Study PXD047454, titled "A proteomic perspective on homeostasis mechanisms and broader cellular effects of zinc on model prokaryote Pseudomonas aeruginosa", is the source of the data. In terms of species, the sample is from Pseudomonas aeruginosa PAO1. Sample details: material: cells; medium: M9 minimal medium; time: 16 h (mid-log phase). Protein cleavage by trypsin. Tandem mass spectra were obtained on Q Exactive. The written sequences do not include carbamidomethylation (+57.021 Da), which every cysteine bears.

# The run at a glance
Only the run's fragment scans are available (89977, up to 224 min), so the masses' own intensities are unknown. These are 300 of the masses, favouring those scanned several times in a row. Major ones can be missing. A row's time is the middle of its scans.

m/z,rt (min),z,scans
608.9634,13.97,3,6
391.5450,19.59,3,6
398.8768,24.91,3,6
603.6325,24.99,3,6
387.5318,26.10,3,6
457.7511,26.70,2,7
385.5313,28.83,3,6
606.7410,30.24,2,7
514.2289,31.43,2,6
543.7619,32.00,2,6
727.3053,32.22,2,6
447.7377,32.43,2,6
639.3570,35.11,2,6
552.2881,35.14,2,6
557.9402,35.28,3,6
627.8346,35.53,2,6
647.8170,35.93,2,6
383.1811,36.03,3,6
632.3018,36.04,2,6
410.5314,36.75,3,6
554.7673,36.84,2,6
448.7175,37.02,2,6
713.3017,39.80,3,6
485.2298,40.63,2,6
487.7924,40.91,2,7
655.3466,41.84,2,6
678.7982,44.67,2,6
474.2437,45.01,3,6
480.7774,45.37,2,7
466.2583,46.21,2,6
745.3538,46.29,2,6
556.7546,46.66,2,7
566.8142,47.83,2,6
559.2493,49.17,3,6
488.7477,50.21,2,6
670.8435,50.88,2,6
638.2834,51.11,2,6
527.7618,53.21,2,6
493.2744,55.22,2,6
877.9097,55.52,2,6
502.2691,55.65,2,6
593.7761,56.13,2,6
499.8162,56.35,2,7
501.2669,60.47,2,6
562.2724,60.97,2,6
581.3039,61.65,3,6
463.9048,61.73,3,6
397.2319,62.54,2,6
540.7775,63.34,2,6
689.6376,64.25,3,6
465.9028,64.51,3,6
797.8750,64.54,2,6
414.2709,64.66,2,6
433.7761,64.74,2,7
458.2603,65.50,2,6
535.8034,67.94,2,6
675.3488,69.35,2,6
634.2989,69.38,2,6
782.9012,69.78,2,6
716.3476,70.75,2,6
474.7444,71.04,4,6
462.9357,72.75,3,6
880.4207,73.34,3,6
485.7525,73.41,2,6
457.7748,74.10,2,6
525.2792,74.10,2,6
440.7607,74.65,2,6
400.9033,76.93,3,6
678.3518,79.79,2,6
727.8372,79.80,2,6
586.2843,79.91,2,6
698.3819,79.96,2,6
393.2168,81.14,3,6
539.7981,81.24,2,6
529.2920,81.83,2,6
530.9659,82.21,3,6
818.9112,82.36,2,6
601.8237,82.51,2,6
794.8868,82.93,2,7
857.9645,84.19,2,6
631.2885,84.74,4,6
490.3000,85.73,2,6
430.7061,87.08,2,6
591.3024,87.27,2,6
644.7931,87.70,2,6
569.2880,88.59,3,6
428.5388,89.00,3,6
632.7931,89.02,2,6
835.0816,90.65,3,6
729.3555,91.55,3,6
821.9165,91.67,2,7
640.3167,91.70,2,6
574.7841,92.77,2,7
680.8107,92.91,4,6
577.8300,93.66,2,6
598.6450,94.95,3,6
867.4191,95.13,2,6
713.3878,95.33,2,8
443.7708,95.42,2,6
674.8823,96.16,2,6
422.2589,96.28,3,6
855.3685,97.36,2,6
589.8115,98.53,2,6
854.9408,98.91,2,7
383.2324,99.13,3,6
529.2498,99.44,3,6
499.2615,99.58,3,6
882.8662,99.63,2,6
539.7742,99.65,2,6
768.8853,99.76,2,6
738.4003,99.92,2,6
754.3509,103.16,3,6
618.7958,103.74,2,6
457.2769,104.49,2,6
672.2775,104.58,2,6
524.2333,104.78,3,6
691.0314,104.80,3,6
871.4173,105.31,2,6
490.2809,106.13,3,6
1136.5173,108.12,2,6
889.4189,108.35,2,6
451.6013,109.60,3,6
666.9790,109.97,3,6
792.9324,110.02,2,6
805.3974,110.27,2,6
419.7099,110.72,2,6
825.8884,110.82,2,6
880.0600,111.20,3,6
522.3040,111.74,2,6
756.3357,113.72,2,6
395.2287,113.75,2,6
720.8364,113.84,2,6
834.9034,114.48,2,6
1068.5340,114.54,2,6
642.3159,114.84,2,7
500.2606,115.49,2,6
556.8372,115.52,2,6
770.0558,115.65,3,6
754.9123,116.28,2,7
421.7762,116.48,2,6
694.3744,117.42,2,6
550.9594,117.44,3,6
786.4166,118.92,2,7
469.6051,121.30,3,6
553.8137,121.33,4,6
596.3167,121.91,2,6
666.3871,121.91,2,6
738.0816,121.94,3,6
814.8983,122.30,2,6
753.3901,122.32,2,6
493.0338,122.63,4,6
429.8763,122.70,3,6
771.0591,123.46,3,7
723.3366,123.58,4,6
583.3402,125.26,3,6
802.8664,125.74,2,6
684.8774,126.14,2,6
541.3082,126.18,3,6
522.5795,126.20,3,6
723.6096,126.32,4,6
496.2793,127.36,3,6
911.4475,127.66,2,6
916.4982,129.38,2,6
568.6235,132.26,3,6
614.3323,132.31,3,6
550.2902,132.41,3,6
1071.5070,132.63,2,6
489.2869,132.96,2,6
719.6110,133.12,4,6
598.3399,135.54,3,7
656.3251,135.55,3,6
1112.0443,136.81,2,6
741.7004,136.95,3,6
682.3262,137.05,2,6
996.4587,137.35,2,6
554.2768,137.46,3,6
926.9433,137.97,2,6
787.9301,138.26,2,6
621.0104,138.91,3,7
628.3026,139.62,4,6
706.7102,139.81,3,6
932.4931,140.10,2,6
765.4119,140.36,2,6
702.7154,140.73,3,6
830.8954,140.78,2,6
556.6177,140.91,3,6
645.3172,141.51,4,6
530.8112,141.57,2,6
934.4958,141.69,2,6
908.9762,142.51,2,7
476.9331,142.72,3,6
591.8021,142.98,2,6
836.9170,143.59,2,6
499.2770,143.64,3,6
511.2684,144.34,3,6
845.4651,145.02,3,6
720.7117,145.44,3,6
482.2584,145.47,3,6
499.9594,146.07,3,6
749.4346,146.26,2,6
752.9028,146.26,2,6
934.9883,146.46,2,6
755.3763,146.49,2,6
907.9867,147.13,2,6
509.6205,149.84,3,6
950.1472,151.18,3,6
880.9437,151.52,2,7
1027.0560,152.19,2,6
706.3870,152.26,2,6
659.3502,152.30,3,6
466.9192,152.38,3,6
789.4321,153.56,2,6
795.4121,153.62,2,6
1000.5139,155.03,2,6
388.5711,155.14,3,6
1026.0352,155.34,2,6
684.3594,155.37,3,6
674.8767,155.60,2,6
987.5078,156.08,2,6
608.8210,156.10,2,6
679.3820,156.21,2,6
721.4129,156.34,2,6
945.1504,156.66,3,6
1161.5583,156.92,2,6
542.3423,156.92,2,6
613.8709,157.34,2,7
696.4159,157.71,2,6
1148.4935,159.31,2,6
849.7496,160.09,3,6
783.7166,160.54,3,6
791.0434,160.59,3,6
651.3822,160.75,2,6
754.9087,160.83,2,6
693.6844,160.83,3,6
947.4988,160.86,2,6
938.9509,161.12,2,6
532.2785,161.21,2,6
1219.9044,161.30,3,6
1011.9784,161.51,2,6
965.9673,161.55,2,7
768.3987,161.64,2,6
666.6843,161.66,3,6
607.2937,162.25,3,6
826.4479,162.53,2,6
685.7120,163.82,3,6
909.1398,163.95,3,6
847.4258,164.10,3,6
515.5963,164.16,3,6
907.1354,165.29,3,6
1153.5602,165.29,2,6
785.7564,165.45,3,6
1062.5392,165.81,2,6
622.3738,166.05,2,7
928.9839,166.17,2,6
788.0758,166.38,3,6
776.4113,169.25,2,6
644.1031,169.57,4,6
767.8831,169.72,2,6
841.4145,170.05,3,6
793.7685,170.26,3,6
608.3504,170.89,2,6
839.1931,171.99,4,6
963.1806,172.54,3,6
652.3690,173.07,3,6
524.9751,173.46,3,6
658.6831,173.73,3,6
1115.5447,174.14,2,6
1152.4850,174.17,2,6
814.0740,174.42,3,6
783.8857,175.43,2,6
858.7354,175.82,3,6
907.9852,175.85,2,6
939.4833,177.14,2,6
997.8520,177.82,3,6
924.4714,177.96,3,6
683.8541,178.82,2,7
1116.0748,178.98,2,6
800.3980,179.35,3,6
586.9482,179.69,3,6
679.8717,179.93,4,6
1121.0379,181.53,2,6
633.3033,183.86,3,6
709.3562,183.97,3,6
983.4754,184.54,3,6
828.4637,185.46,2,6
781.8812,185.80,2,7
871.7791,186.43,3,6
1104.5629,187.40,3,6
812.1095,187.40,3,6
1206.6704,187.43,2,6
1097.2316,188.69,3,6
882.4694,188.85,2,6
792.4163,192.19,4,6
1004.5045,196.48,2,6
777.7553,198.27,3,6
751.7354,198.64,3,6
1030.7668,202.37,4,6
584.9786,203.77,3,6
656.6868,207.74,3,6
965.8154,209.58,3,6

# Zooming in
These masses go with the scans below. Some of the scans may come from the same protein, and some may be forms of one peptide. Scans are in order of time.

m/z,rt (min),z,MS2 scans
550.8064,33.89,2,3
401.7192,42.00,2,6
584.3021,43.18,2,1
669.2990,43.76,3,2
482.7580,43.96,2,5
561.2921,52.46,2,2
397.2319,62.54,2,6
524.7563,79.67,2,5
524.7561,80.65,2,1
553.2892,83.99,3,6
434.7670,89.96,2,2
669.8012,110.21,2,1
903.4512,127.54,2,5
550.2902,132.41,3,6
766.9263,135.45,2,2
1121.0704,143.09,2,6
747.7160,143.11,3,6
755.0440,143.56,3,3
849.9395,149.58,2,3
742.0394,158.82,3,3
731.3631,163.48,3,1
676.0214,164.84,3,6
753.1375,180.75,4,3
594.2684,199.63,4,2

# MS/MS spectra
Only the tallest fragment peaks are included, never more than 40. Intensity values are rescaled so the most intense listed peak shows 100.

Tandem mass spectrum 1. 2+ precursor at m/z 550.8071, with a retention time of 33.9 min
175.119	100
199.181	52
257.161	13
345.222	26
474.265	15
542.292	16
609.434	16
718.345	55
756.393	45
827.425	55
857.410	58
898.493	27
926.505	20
Ion assignments: 175.119 = y(1); 345.222 = y(3); 474.265 = y(4); 718.345 = y(6); 756.393 = b(6); 827.425 = b(7); 926.505 = b(8); 257.161 = y(2)-NH3; 857.410 = y(7)-NH3; 199.181 = a(2); 898.493 = a(8); 542.292 = prec-NH3++
Candidate peptides:
* LIRDEEAVR	secure
Protein: ATP-dependent protease ATPase subunit HslU (hslU, Q9HUC5)

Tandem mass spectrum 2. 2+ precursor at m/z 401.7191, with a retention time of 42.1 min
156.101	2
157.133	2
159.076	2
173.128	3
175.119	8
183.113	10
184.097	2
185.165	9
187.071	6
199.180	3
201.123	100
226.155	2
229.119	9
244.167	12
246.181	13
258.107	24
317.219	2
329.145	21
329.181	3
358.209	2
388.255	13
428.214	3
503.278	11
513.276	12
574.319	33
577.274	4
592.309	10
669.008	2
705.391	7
Ion assignments: 246.181 = y(2); 317.219 = y(3); 388.255 = y(4); 503.278 = y(5); 574.319 = y(6); 229.119 = b(2); 201.123 = a(2); 159.076 = internal AD-CO; 187.071 = internal AD; 258.107 = internal ADA; 329.145 = internal ADAA
Candidate peptides:
* DLADAAVK	secure
Protein: ATP-dependent protease ATPase subunit HslU (hslU, Q9HUC5)

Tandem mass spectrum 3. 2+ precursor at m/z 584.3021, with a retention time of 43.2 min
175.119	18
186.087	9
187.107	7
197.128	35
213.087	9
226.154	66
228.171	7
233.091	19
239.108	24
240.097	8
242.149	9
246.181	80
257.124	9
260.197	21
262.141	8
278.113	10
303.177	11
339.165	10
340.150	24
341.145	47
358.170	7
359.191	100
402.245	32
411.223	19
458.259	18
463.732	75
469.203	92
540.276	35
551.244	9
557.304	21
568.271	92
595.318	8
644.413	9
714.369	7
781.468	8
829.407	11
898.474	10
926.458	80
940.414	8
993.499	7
Ion assignments: 262.141 = y(2); 359.191 = y(3); 458.259 = y(4); 714.369 = y(6); 829.407 = y(7); 926.458 = y(8); 463.732 = y(8)++; 242.149 = b(3); 540.276 = y(10)-NH3++; 341.145 = internal PDQ; 469.203 = internal PDQQ; 568.271 = internal PDQQV
Candidate peptides:
* AAVPDQQVPKD	secure
Protein: Erythrose-4-phosphate dehydrogenase (epd, Q9I5Y5)

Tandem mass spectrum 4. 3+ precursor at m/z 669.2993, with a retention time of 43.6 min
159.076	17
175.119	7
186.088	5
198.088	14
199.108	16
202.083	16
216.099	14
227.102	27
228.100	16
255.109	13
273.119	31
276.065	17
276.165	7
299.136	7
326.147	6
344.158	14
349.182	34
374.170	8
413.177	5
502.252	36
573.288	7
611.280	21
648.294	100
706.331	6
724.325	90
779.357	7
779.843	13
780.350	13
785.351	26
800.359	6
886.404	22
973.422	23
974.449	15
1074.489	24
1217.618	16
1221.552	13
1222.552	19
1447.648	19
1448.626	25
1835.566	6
Ion assignments: 175.119 = y(1); 349.182 = y(3); 648.294 = y(6); 886.404 = y(8); 973.422 = y(9); 1074.489 = y(10); 611.280 = y(11)++; 1447.648 = y(13); 724.325 = y(13)++; 159.076 = b(2); 216.099 = b(3); 273.119 = b(4); 344.158 = b(5); 785.351 = b(9); 1221.552 = b(13); 779.357 = y(14)-H2O++; 779.843 = y(14)-NH3++; 198.088 = b(3)-H2O; 255.109 = b(4)-H2O; 326.147 = b(5)-H2O; 413.177 = b(6)-H2O; 186.088 = internal GGA; 199.108 = internal PE-CO; 202.083 = internal SGG; 227.102 = internal PE; 374.170 = internal PEF; 780.350 = y(14)-NH3++ M+1; 1222.552 = b(13) M+1
Candidate peptides:
* ASGGASQPEFTSTHPSDSSR	secure
Protein: Peptidase M48 domain-containing protein (PA4632, Q9HVF9)

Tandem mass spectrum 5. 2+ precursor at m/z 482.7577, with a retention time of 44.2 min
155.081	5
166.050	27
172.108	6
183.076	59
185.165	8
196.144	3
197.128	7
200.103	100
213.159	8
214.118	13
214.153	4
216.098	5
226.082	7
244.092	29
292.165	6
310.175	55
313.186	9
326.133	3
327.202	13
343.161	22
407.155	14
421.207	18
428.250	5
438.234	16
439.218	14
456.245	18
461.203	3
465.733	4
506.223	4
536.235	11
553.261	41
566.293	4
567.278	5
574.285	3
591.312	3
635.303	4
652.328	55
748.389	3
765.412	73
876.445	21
Ion assignments: 310.175 = y(2); 439.218 = y(3); 553.261 = y(4); 652.328 = y(5); 765.412 = y(6); 200.103 = b(2); 313.186 = b(3); 292.165 = y(2)-H2O; 421.207 = y(3)-H2O; 536.235 = y(4)-NH3; 635.303 = y(5)-NH3; 748.389 = y(6)-NH3; 876.445 = y(7)-NH3; 438.234 = y(7)-H2O++; 183.076 = b(2)-NH3; 172.108 = a(2); 185.165 = internal IV-CO; 213.159 = internal IV; 214.118 = internal VN; 216.098 = internal NE-CO; 226.082 = internal NE-H2O; 244.092 = internal NE; 327.202 = internal IVN; 343.161 = internal VNE; 407.155 = internal NEY; 456.245 = internal IVNE; 506.223 = internal VNEY
Candidate peptides:
* AQIVNEYK	secure
Protein: Small ribosomal subunit protein uS15 (rpsO, Q9HV58)

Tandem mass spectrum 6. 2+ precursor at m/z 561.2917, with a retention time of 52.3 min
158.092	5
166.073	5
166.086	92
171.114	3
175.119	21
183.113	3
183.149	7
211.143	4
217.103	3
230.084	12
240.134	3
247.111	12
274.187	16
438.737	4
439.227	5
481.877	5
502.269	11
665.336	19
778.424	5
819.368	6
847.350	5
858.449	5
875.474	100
Ion assignments: 175.119 = y(1); 502.269 = y(4); 665.336 = y(5); 778.424 = y(6); 875.474 = y(7); 247.111 = b(2); 158.092 = y(1)-NH3; 858.449 = y(7)-NH3; 183.113 = b(2)-CH4SO; 183.149 = internal PL-CO; 211.143 = internal PL
Candidate peptides:
* VM(+15.99)PLYQQAR	secure
Protein: Peptidase M48 domain-containing protein (PA4632, Q9HVF9)

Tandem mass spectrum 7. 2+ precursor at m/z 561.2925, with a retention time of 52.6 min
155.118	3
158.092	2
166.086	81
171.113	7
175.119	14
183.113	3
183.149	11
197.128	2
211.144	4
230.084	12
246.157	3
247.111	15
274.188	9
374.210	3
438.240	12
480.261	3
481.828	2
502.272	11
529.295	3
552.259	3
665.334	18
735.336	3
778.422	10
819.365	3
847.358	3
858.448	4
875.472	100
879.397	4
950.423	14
The same precursor as scan 6 and at about the same time. Shared peaks include scan 6's b(2), y(1), y(4), y(5), y(6) and y(7).
Ion assignments: 175.119 = y(1); 246.157 = y(2); 374.210 = y(3); 502.272 = y(4); 665.334 = y(5); 778.422 = y(6); 875.472 = y(7); 438.240 = y(7)++; 247.111 = b(2); 158.092 = y(1)-NH3; 858.448 = y(7)-NH3; 183.113 = b(2)-CH4SO; 529.295 = prec-CH4SO++; 183.149 = internal PL-CO; 211.144 = internal PL
Candidate peptides:
* VM(+15.99)PLYQQAR	secure
Protein: Peptidase M48 domain-containing protein (PA4632, Q9HVF9)

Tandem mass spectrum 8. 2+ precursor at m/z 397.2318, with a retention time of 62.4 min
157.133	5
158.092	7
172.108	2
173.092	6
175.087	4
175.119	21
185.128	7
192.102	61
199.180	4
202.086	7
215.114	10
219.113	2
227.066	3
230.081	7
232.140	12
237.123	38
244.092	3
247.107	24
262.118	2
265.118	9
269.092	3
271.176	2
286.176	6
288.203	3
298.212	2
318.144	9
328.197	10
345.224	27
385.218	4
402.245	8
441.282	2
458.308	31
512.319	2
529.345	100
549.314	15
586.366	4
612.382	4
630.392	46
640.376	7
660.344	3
Ion assignments: 175.119 = y(1); 232.140 = y(2); 345.224 = y(3); 458.308 = y(4); 529.345 = y(5); 630.392 = y(6); 265.118 = b(2); 158.092 = y(1)-NH3; 215.114 = y(2)-NH3; 328.197 = y(3)-NH3; 441.282 = y(4)-NH3; 512.319 = y(5)-NH3; 612.382 = y(6)-H2O; 247.107 = b(2)-H2O; 318.144 = b(3)-H2O; 237.123 = a(2); 157.133 = internal AL-CO; 173.092 = internal TA; 185.128 = internal AL; 286.176 = internal TAL; 298.212 = internal ALI
Candidate peptides:
* YTALIGR	secure
Protein: Small ribosomal subunit protein uS15 (rpsO, Q9HV58)

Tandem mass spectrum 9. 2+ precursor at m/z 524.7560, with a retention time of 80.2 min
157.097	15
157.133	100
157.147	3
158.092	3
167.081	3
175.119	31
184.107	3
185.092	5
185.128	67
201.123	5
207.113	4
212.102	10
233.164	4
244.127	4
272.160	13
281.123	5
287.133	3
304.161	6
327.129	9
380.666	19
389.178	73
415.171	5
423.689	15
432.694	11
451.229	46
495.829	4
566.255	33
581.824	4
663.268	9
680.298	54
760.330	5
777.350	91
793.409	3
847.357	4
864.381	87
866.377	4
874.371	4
Ion assignments: 175.119 = y(1); 304.161 = y(2); 451.229 = y(3); 566.255 = y(4); 680.298 = y(5); 777.350 = y(6); 389.178 = y(6)++; 864.381 = y(7); 432.694 = y(7)++; 185.128 = b(2); 272.160 = b(3); 158.092 = y(1)-NH3; 287.133 = y(2)-NH3; 663.268 = y(5)-NH3; 760.330 = y(6)-NH3; 380.666 = y(6)-NH3++; 847.357 = y(7)-NH3; 423.689 = y(7)-H2O++; 157.133 = a(2); 157.097 = internal SP-CO; 167.081 = internal SP-H2O; 184.107 = internal PN-CO; 185.092 = internal SP; 201.123 = internal LS; 212.102 = internal PN; 327.129 = internal PND
Candidate peptides:
* ALSPNDFER	secure
Protein: ATP-dependent protease ATPase subunit HslU (hslU, Q9HUC5)

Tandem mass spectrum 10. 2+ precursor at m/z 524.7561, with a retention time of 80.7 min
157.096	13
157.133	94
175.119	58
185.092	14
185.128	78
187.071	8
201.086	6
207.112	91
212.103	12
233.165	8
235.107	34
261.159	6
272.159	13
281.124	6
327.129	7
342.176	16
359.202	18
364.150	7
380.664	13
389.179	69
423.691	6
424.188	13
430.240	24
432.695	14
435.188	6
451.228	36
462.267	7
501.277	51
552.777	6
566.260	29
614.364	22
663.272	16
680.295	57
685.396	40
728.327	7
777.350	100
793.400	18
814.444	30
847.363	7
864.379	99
The same precursor as scan 9 and at about the same time. Recurring here: scan 9's y(1), y(3), y(4), y(5), y(6), y(6)++, y(7) and y(7)++.
Ion assignments: 175.119 = y(1); 451.228 = y(3); 566.260 = y(4); 680.295 = y(5); 777.350 = y(6); 389.179 = y(6)++; 864.379 = y(7); 432.695 = y(7)++; 185.128 = b(2); 272.159 = b(3); 663.272 = y(5)-NH3; 380.664 = y(6)-NH3++; 847.363 = y(7)-NH3; 423.691 = y(7)-H2O++; 728.327 = b(7)-NH3; 157.133 = a(2); 157.096 = internal SP-CO; 185.092 = internal SP; 212.103 = internal PN; 327.129 = internal PND
Candidate peptides:
* ALSPNDFER	secure
Protein: ATP-dependent protease ATPase subunit HslU (hslU, Q9HUC5)

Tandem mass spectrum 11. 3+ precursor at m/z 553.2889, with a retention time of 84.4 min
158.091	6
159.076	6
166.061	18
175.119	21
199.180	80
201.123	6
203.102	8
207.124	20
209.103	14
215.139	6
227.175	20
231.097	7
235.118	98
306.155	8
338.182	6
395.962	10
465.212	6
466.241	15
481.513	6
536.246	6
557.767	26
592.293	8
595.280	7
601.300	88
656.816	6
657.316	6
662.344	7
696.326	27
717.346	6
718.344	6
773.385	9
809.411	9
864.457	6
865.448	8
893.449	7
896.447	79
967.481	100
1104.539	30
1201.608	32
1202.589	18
Ion assignments: 175.119 = y(1); 338.182 = y(2); 466.241 = y(3); 595.280 = y(4); 696.326 = y(5); 809.411 = y(6); 896.447 = y(7); 967.481 = y(8); 1104.539 = y(9); 1201.608 = y(10); 601.300 = y(10)++; 227.175 = b(2); 158.091 = y(1)-NH3; 592.293 = y(10)-H2O++; 656.816 = y(11)-H2O++; 657.316 = y(11)-NH3++; 199.180 = a(2); 159.076 = internal AS; 201.123 = internal SL; 203.102 = internal TE-CO; 207.124 = internal PH-CO; 209.103 = internal HA; 215.139 = internal LT; 231.097 = internal TE; 235.118 = internal PH; 306.155 = internal PHA
Candidate peptides:
* ILTEPHASLTEQYR	secure
Protein: ATP-dependent protease ATPase subunit HslU (hslU, Q9HUC5)

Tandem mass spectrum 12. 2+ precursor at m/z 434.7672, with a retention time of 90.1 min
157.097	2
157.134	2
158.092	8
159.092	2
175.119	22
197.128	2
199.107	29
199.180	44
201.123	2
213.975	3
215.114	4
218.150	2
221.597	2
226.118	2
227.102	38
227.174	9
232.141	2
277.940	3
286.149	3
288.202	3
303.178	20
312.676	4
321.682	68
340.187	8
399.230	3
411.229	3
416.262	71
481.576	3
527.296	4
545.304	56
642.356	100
Ion assignments: 175.119 = y(1); 232.141 = y(2); 303.178 = y(3); 416.262 = y(4); 545.304 = y(5); 642.356 = y(6); 321.682 = y(6)++; 227.174 = b(2); 158.092 = y(1)-NH3; 215.114 = y(2)-NH3; 286.149 = y(3)-NH3; 527.296 = y(5)-H2O; 312.676 = y(6)-H2O++; 199.180 = a(2); 199.107 = internal PE-CO; 227.102 = internal PE; 340.187 = internal LPE
Candidate peptides:
* LLPELAGR	secure
Protein: Erythrose-4-phosphate dehydrogenase (epd, Q9I5Y5)

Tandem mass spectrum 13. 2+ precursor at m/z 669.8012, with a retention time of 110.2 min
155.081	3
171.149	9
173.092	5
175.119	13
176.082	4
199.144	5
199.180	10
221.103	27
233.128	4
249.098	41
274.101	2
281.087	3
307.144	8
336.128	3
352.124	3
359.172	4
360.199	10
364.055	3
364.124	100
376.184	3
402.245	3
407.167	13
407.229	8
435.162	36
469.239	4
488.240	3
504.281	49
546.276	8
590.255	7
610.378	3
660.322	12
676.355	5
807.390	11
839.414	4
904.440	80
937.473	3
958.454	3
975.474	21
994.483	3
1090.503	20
Ion assignments: 175.119 = y(1); 360.199 = y(3); 546.276 = y(4); 660.322 = y(5); 807.390 = y(6); 904.440 = y(7); 975.474 = y(8); 488.240 = y(8)++; 1090.503 = y(9); 249.098 = b(2); 364.124 = b(3); 435.162 = b(4); 958.454 = y(8)-NH3; 221.103 = a(2); 336.128 = a(3); 407.167 = a(4); 359.172 = internal PFN
Candidate peptides:
* (-17.03)-QHDAPFNWGQR	secure
Protein: NADH-quinone oxidoreductase subunit N (nuoN, Q9I0I9)

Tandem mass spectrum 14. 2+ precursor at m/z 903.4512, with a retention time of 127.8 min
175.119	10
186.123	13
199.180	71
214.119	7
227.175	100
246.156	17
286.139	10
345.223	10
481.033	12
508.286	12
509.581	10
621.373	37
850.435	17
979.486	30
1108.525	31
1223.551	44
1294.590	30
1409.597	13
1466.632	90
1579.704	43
Ion assignments: 175.119 = y(1); 246.156 = y(2); 345.223 = y(3); 508.286 = y(4); 621.373 = y(5); 850.435 = y(7); 979.486 = y(8); 1108.525 = y(9); 1223.551 = y(10); 1294.590 = y(11); 1409.597 = y(12); 1466.632 = y(13); 1579.704 = y(14); 227.175 = b(2); 199.180 = a(2); 286.139 = internal IGD
Candidate peptides:
* ILIGDADEENDLYVAR	secure
Protein: Fe2OG dioxygenase domain-containing protein (PA1894, Q9I2K3)

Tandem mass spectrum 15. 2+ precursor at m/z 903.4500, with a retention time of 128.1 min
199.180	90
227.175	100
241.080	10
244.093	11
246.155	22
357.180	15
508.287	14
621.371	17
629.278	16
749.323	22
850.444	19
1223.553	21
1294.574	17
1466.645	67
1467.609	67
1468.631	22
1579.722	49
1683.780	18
The same precursor as scan 14 and at about the same time. Recurring here: scan 14's y(2), y(4), y(5), y(7), y(10), y(11), y(13) and y(14).
Ion assignments: 246.155 = y(2); 508.287 = y(4); 621.371 = y(5); 850.444 = y(7); 1223.553 = y(10); 1294.574 = y(11); 1466.645 = y(13); 1579.722 = y(14); 227.175 = b(2); 199.180 = a(2); 244.093 = internal EN
Candidate peptides:
* ILIGDADEENDLYVAR	secure
Protein: Fe2OG dioxygenase domain-containing protein (PA1894, Q9I2K3)

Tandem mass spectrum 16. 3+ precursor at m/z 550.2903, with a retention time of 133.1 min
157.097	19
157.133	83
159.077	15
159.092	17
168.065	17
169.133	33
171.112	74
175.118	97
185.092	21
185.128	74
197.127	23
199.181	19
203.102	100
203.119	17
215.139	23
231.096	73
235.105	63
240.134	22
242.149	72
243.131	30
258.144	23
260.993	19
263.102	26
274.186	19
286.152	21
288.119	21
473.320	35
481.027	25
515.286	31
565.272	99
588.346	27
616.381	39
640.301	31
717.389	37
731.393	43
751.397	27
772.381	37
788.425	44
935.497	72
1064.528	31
Ion assignments: 175.118 = y(1); 473.320 = y(4); 588.346 = y(5); 717.389 = y(6); 788.425 = y(7); 935.497 = y(8); 1064.528 = y(9); 231.096 = b(2); 288.119 = b(3); 203.102 = a(2); 242.149 = internal GLA
Candidate peptides:
* TEGLAIEFAEDGIKR	secure
Protein: ATP-dependent protease ATPase subunit HslU (hslU, Q9HUC5)

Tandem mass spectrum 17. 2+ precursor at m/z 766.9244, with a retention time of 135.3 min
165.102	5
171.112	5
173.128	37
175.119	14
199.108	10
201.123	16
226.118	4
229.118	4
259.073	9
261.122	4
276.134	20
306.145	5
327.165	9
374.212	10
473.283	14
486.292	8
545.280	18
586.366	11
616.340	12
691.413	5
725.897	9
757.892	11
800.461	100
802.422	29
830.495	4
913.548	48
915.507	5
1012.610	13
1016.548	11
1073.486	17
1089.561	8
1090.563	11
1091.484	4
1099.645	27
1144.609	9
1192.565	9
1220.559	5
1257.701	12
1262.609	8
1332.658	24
Ion assignments: 175.119 = y(1); 800.461 = y(8); 913.548 = y(9); 1012.610 = y(10); 1099.645 = y(11); 306.145 = b(3); 1016.548 = b(10)
Candidate peptides:
* SAFQSVIPVSTGLAR	secure
Protein: Erythrose-4-phosphate dehydrogenase (epd, Q9I5Y5)
Another precursor seems to contribute: TVSNDTLWEIAQR (2+, m/z 766.89): 201.123 = b(2); 374.212 = y(3); 616.340 = y(5); 802.422 = y(6); 915.507 = y(7); 1332.658 = y(11)

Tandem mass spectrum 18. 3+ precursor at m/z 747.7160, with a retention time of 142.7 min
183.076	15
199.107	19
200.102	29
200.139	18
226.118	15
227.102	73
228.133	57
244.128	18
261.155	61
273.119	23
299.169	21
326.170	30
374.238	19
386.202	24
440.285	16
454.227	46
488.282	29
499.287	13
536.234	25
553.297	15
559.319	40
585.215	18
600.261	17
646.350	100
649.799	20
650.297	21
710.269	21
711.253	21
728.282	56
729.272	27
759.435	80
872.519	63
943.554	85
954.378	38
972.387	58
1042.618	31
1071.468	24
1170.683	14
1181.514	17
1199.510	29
Ion assignments: 261.155 = y(2); 374.238 = y(3); 488.282 = y(4); 559.319 = y(5); 646.350 = y(6); 759.435 = y(7); 872.519 = y(8); 943.554 = y(9); 1042.618 = y(10); 1170.683 = y(11); 200.102 = b(2); 972.387 = b(10); 1199.510 = b(12); 244.128 = y(2)-NH3; 183.076 = b(2)-NH3; 585.215 = b(6)-NH3; 728.282 = b(8)-H2O; 729.272 = b(8)-NH3; 954.378 = b(10)-H2O; 1181.514 = b(12)-H2O; 199.107 = internal PE-CO; 200.139 = internal VQ-CO; 227.102 = internal PE; 228.133 = internal VQ; 273.119 = internal SAN; 299.169 = internal QVA; 326.170 = internal PEV; 386.202 = internal LSAN; 454.227 = internal PEVQ; 553.297 = internal PEVQV
Candidate peptides:
* QAEGDTGSPEVQVALLSANINK	secure
Protein: Small ribosomal subunit protein uS15 (rpsO, Q9HV58)

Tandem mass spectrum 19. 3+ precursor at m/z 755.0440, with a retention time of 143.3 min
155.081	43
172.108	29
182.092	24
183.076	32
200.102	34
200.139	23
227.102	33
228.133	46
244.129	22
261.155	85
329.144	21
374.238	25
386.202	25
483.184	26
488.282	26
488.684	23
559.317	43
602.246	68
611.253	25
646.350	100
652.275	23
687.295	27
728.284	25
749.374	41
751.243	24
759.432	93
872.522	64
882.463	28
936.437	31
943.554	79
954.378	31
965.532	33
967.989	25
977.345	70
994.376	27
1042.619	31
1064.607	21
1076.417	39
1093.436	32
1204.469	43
Relative to scan 18, the neutral mass is about 21.98 Da heavier. Recurring here: that scan's y(3), y(4), y(5), y(6), y(7), y(8), y(9) and y(10). Shifted by that mass: scan 18's b(10) to 994.376.
Ion assignments: 261.155 = y(2); 374.238 = y(3); 488.282 = y(4); 559.317 = y(5); 646.350 = y(6); 759.432 = y(7); 872.522 = y(8); 943.554 = y(9); 1042.619 = y(10); 967.989 = y(19)++; 200.102 = b(2); 329.144 = b(3); 602.246 = b(6); 994.376 = b(10); 1093.436 = b(11); 244.129 = y(2)-NH3; 182.092 = b(2)-H2O; 183.076 = b(2)-NH3; 483.184 = b(5)-H2O; 728.284 = b(8)-H2O; 977.345 = b(10)-NH3; 1076.417 = b(11)-NH3; 1204.469 = b(12)-NH3; 172.108 = a(2); 200.139 = internal VQ-CO; 228.133 = internal VQ; 386.202 = internal LSAN
Candidate peptides:
* QAEGDTGSPEVQVALLSANINK with a sodium ion in place of a proton (+21.982 Da); the site is not settled	probable
Protein: Small ribosomal subunit protein uS15 (rpsO, Q9HV58)

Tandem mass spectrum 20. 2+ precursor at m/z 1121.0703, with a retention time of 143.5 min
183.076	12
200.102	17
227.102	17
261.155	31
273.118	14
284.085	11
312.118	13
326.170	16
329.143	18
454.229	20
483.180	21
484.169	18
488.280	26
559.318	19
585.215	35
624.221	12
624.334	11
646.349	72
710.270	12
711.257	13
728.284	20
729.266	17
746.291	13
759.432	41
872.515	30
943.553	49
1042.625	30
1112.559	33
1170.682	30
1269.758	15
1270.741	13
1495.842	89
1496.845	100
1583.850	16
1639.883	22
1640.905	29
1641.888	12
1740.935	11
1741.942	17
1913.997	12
Same neutral mass as scan 18, at another charge. The peaks in common include that scan's y(4), y(5), y(6), y(7), y(8), y(9), y(10) and y(11).
Ion assignments: 261.155 = y(2); 488.280 = y(4); 559.318 = y(5); 646.349 = y(6); 759.432 = y(7); 872.515 = y(8); 943.553 = y(9); 1042.625 = y(10); 1170.682 = y(11); 1269.758 = y(12); 1495.842 = y(14); 1639.883 = y(16); 1740.935 = y(17); 200.102 = b(2); 329.143 = b(3); 746.291 = b(8); 183.076 = b(2)-NH3; 312.118 = b(3)-NH3; 483.180 = b(5)-H2O; 484.169 = b(5)-NH3; 585.215 = b(6)-NH3; 728.284 = b(8)-H2O; 729.266 = b(8)-NH3; 1112.559 = prec-NH3++; 227.102 = internal PE; 273.118 = internal SAN; 326.170 = internal PEV; 454.229 = internal PEVQ; 624.334 = internal PEVQVA; 1496.845 = y(14) M+1; 1741.942 = y(17) M+1
Candidate peptides:
* QAEGDTGSPEVQVALLSANINK	secure
Protein: Small ribosomal subunit protein uS15 (rpsO, Q9HV58)

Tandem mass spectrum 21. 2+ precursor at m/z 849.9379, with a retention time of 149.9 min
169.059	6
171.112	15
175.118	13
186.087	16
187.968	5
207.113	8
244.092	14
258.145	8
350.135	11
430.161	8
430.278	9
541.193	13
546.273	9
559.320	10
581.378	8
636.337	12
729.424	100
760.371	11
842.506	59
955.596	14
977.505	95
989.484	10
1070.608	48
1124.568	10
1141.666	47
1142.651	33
Ion assignments: 175.118 = y(1); 430.278 = y(4); 559.320 = y(5); 729.424 = y(7); 842.506 = y(8); 955.596 = y(9); 1070.608 = y(10); 1141.666 = y(11); 186.087 = b(2); 169.059 = b(2)-NH3; 541.193 = b(5)-NH3; 171.112 = internal IG; 244.092 = internal NE
Candidate peptides:
* ANENEADLIGLELAAR	secure
Protein: Peptidase M48 domain-containing protein (PA4632, Q9HVF9)

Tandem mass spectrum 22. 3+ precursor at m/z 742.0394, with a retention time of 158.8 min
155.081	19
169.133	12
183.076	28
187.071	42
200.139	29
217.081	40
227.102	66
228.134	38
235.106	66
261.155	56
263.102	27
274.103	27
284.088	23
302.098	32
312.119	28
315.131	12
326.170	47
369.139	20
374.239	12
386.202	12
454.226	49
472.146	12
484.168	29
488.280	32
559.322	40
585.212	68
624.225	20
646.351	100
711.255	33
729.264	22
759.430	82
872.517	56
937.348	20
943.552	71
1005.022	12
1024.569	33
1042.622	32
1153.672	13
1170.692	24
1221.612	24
Relative to scan 20, this peptide measures about 17.03 Da lighter. The peaks in common include scan 20's y(4), y(5), y(6), y(7), y(8), y(9), y(10) and y(11). Moved by the same mass: that scan's b(2) to 183.076, b(3) to 312.119, b(8) to 729.264.
Ion assignments: 261.155 = y(2); 374.239 = y(3); 488.280 = y(4); 559.322 = y(5); 646.351 = y(6); 759.430 = y(7); 872.517 = y(8); 943.552 = y(9); 1042.622 = y(10); 1170.692 = y(11); 183.076 = b(2); 312.119 = b(3); 369.139 = b(4); 484.168 = b(5); 585.212 = b(6); 729.264 = b(8); 624.225 = b(7)-H2O; 711.255 = b(8)-H2O; 937.348 = b(10)-H2O; 155.081 = a(2); 187.071 = internal EG; 200.139 = internal VQ-CO; 217.081 = internal DT; 227.102 = internal PE; 228.134 = internal VQ; 274.103 = internal GDT; 284.088 = internal EGD-H2O; 302.098 = internal EGD; 326.170 = internal PEV; 386.202 = internal LSAN; 454.226 = internal PEVQ
Candidate peptides:
* (-17.03)-QAEGDTGSPEVQVALLSANINK	secure
Protein: Small ribosomal subunit protein uS15 (rpsO, Q9HV58)

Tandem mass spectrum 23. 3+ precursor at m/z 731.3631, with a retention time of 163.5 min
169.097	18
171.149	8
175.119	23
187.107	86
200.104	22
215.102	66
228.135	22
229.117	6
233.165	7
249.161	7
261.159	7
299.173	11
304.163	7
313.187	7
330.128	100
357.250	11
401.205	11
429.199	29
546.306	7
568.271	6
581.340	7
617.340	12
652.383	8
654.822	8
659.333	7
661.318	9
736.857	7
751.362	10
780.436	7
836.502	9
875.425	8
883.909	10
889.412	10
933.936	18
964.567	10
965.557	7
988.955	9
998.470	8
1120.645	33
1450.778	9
Ion assignments: none made
Candidate peptides: none found
A peptide near this m/z would explain some peaks: DVDVIAQTDLGVQALASHPLK (3+, m/z 730.73): 215.102 = b(2); 330.128 = b(3); 357.250 = y(3); 429.199 = b(4); 581.340 = y(5); 836.502 = y(8); 1120.645 = y(11)

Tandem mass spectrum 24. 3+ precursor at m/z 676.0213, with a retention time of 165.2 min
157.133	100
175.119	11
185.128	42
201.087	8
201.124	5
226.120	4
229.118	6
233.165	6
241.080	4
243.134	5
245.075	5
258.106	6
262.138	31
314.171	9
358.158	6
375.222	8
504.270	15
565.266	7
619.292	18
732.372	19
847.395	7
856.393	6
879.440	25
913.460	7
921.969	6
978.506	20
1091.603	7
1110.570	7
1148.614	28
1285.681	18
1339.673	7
Ion assignments: 262.138 = y(2); 375.222 = y(3); 504.270 = y(4); 619.292 = y(5); 732.372 = y(6); 879.440 = y(7); 978.506 = y(8); 1091.603 = y(9); 1148.614 = y(10); 1285.681 = y(11); 185.128 = b(2); 314.171 = b(3); 157.133 = a(2); 201.087 = internal EA; 201.124 = internal VE-CO; 229.118 = internal VE; 243.134 = internal LE; 245.075 = internal DE; 258.106 = internal EQ; 358.158 = internal IDE
Candidate peptides:
* ALEAVEQHGIVFIDEIDK	secure
Protein: ATP-dependent protease ATPase subunit HslU (hslU, Q9HUC5)

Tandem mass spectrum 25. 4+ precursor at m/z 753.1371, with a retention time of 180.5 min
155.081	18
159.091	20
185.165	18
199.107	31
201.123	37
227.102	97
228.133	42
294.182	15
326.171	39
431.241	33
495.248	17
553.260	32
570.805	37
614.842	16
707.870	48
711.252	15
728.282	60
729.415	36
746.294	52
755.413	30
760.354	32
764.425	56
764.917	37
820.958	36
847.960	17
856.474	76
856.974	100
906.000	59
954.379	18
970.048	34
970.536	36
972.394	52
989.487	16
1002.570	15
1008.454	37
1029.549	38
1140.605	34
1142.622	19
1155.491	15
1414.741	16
Against scan 18, this peptide measures about 768.39 Da heavier. Shared peaks include that scan's b(10). Shifted by that mass: scan 18's y(2) to 1029.549 (y(8) here), y(3) to 1142.622 (y(9) here), y(6) to 1414.741 (y(12) here).
Ion assignments: 294.182 = y(2); 431.241 = y(3); 1029.549 = y(8); 1142.622 = y(9); 1414.741 = y(12); 707.870 = y(12)++; 764.425 = y(13)++; 820.958 = y(14)++; 856.474 = y(15)++; 906.000 = y(16)++; 970.048 = y(17)++; 755.413 = y(20)+++; 746.294 = b(8); 972.394 = b(10); 847.960 = y(15)-NH3++; 728.282 = b(8)-H2O; 954.379 = b(10)-H2O; 199.107 = internal PE-CO; 201.123 = internal LS; 227.102 = internal PE; 228.133 = internal VQ; 326.171 = internal PEV; 856.974 = y(15)++ M+1
Candidate peptides:
* QAEGDTGSPEVQVALLSANINKLQDHFK	probable
Protein: Small ribosomal subunit protein uS15 (rpsO, Q9HV58)

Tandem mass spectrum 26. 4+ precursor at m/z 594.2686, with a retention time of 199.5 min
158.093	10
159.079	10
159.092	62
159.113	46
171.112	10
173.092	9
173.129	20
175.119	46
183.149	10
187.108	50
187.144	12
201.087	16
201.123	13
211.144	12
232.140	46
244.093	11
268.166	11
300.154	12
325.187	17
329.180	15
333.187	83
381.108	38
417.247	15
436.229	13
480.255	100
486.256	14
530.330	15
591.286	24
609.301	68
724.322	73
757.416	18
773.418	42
Ion assignments: none made
Candidate peptides: unidentified

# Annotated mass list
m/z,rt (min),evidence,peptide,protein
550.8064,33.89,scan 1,LIRDEEAVR,hslU
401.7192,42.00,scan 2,DLADAAVK,hslU
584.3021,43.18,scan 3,AAVPDQQVPKD,epd
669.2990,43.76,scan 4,ASGGASQPEFTSTHPSDSSR,Peptidase M48 domain-containing protein (Q9HVF9)
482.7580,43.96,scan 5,AQIVNEYK,rpsO
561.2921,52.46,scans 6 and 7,VM(+15.99)PLYQQAR,Peptidase M48 domain-containing protein (Q9HVF9)
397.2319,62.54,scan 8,YTALIGR,rpsO
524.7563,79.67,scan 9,ALSPNDFER,hslU
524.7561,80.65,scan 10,ALSPNDFER,hslU
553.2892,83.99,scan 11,ILTEPHASLTEQYR,hslU
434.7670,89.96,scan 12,LLPELAGR,epd
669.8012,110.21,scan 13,(-17.03)-QHDAPFNWGQR,nuoN
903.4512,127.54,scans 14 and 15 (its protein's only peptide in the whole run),ILIGDADEENDLYVAR,Fe2OG dioxygenase domain-containing protein (Q9I2K3) (rests on one peptide)
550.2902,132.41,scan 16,TEGLAIEFAEDGIKR,hslU
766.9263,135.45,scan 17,SAFQSVIPVSTGLAR,epd
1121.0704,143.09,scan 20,QAEGDTGSPEVQVALLSANINK,rpsO
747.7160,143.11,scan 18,QAEGDTGSPEVQVALLSANINK,rpsO
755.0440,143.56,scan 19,"QAEGDTGSPEVQVALLSANINK plus a sodium ion in place of a proton (+21.982 Da), site not determined",rpsO
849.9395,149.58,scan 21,ANENEADLIGLELAAR,Peptidase M48 domain-containing protein (Q9HVF9)
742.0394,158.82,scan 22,(-17.03)-QAEGDTGSPEVQVALLSANINK,rpsO
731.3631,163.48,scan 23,unknown,-
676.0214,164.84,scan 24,ALEAVEQHGIVFIDEIDK,hslU
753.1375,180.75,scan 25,QAEGDTGSPEVQVALLSANINKLQDHFK,rpsO
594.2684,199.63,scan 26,unknown,-

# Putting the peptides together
- Scans 1, 2, 9, 10, 11, 16 and 24: 6 peptides of ATP-dependent protease ATPase subunit HslU (hslU, Q9HUC5). These scans cover residues 101-108, 224-232, 243-260, 334-356 and 361-375 of its 447 residues.
- Scans 3, 12 and 17: 3 peptides of Erythrose-4-phosphate dehydrogenase (epd, Q9I5Y5). These scans cover residues 209-223, 228-235 and 343-353 of its 353 residues.
- Scans 4, 6, 7 and 21: 3 peptides of Peptidase M48 domain-containing protein (PA4632, Q9HVF9). These scans cover residues 199-214, 232-251 and 262-270 of its 273 residues.
- Scans 5, 8, 18, 19, 20, 22 and 25: 4 peptides of Small ribosomal subunit protein uS15 (rpsO, Q9HV58). These scans cover residues 9-44 and 78-84 of its 89 residues.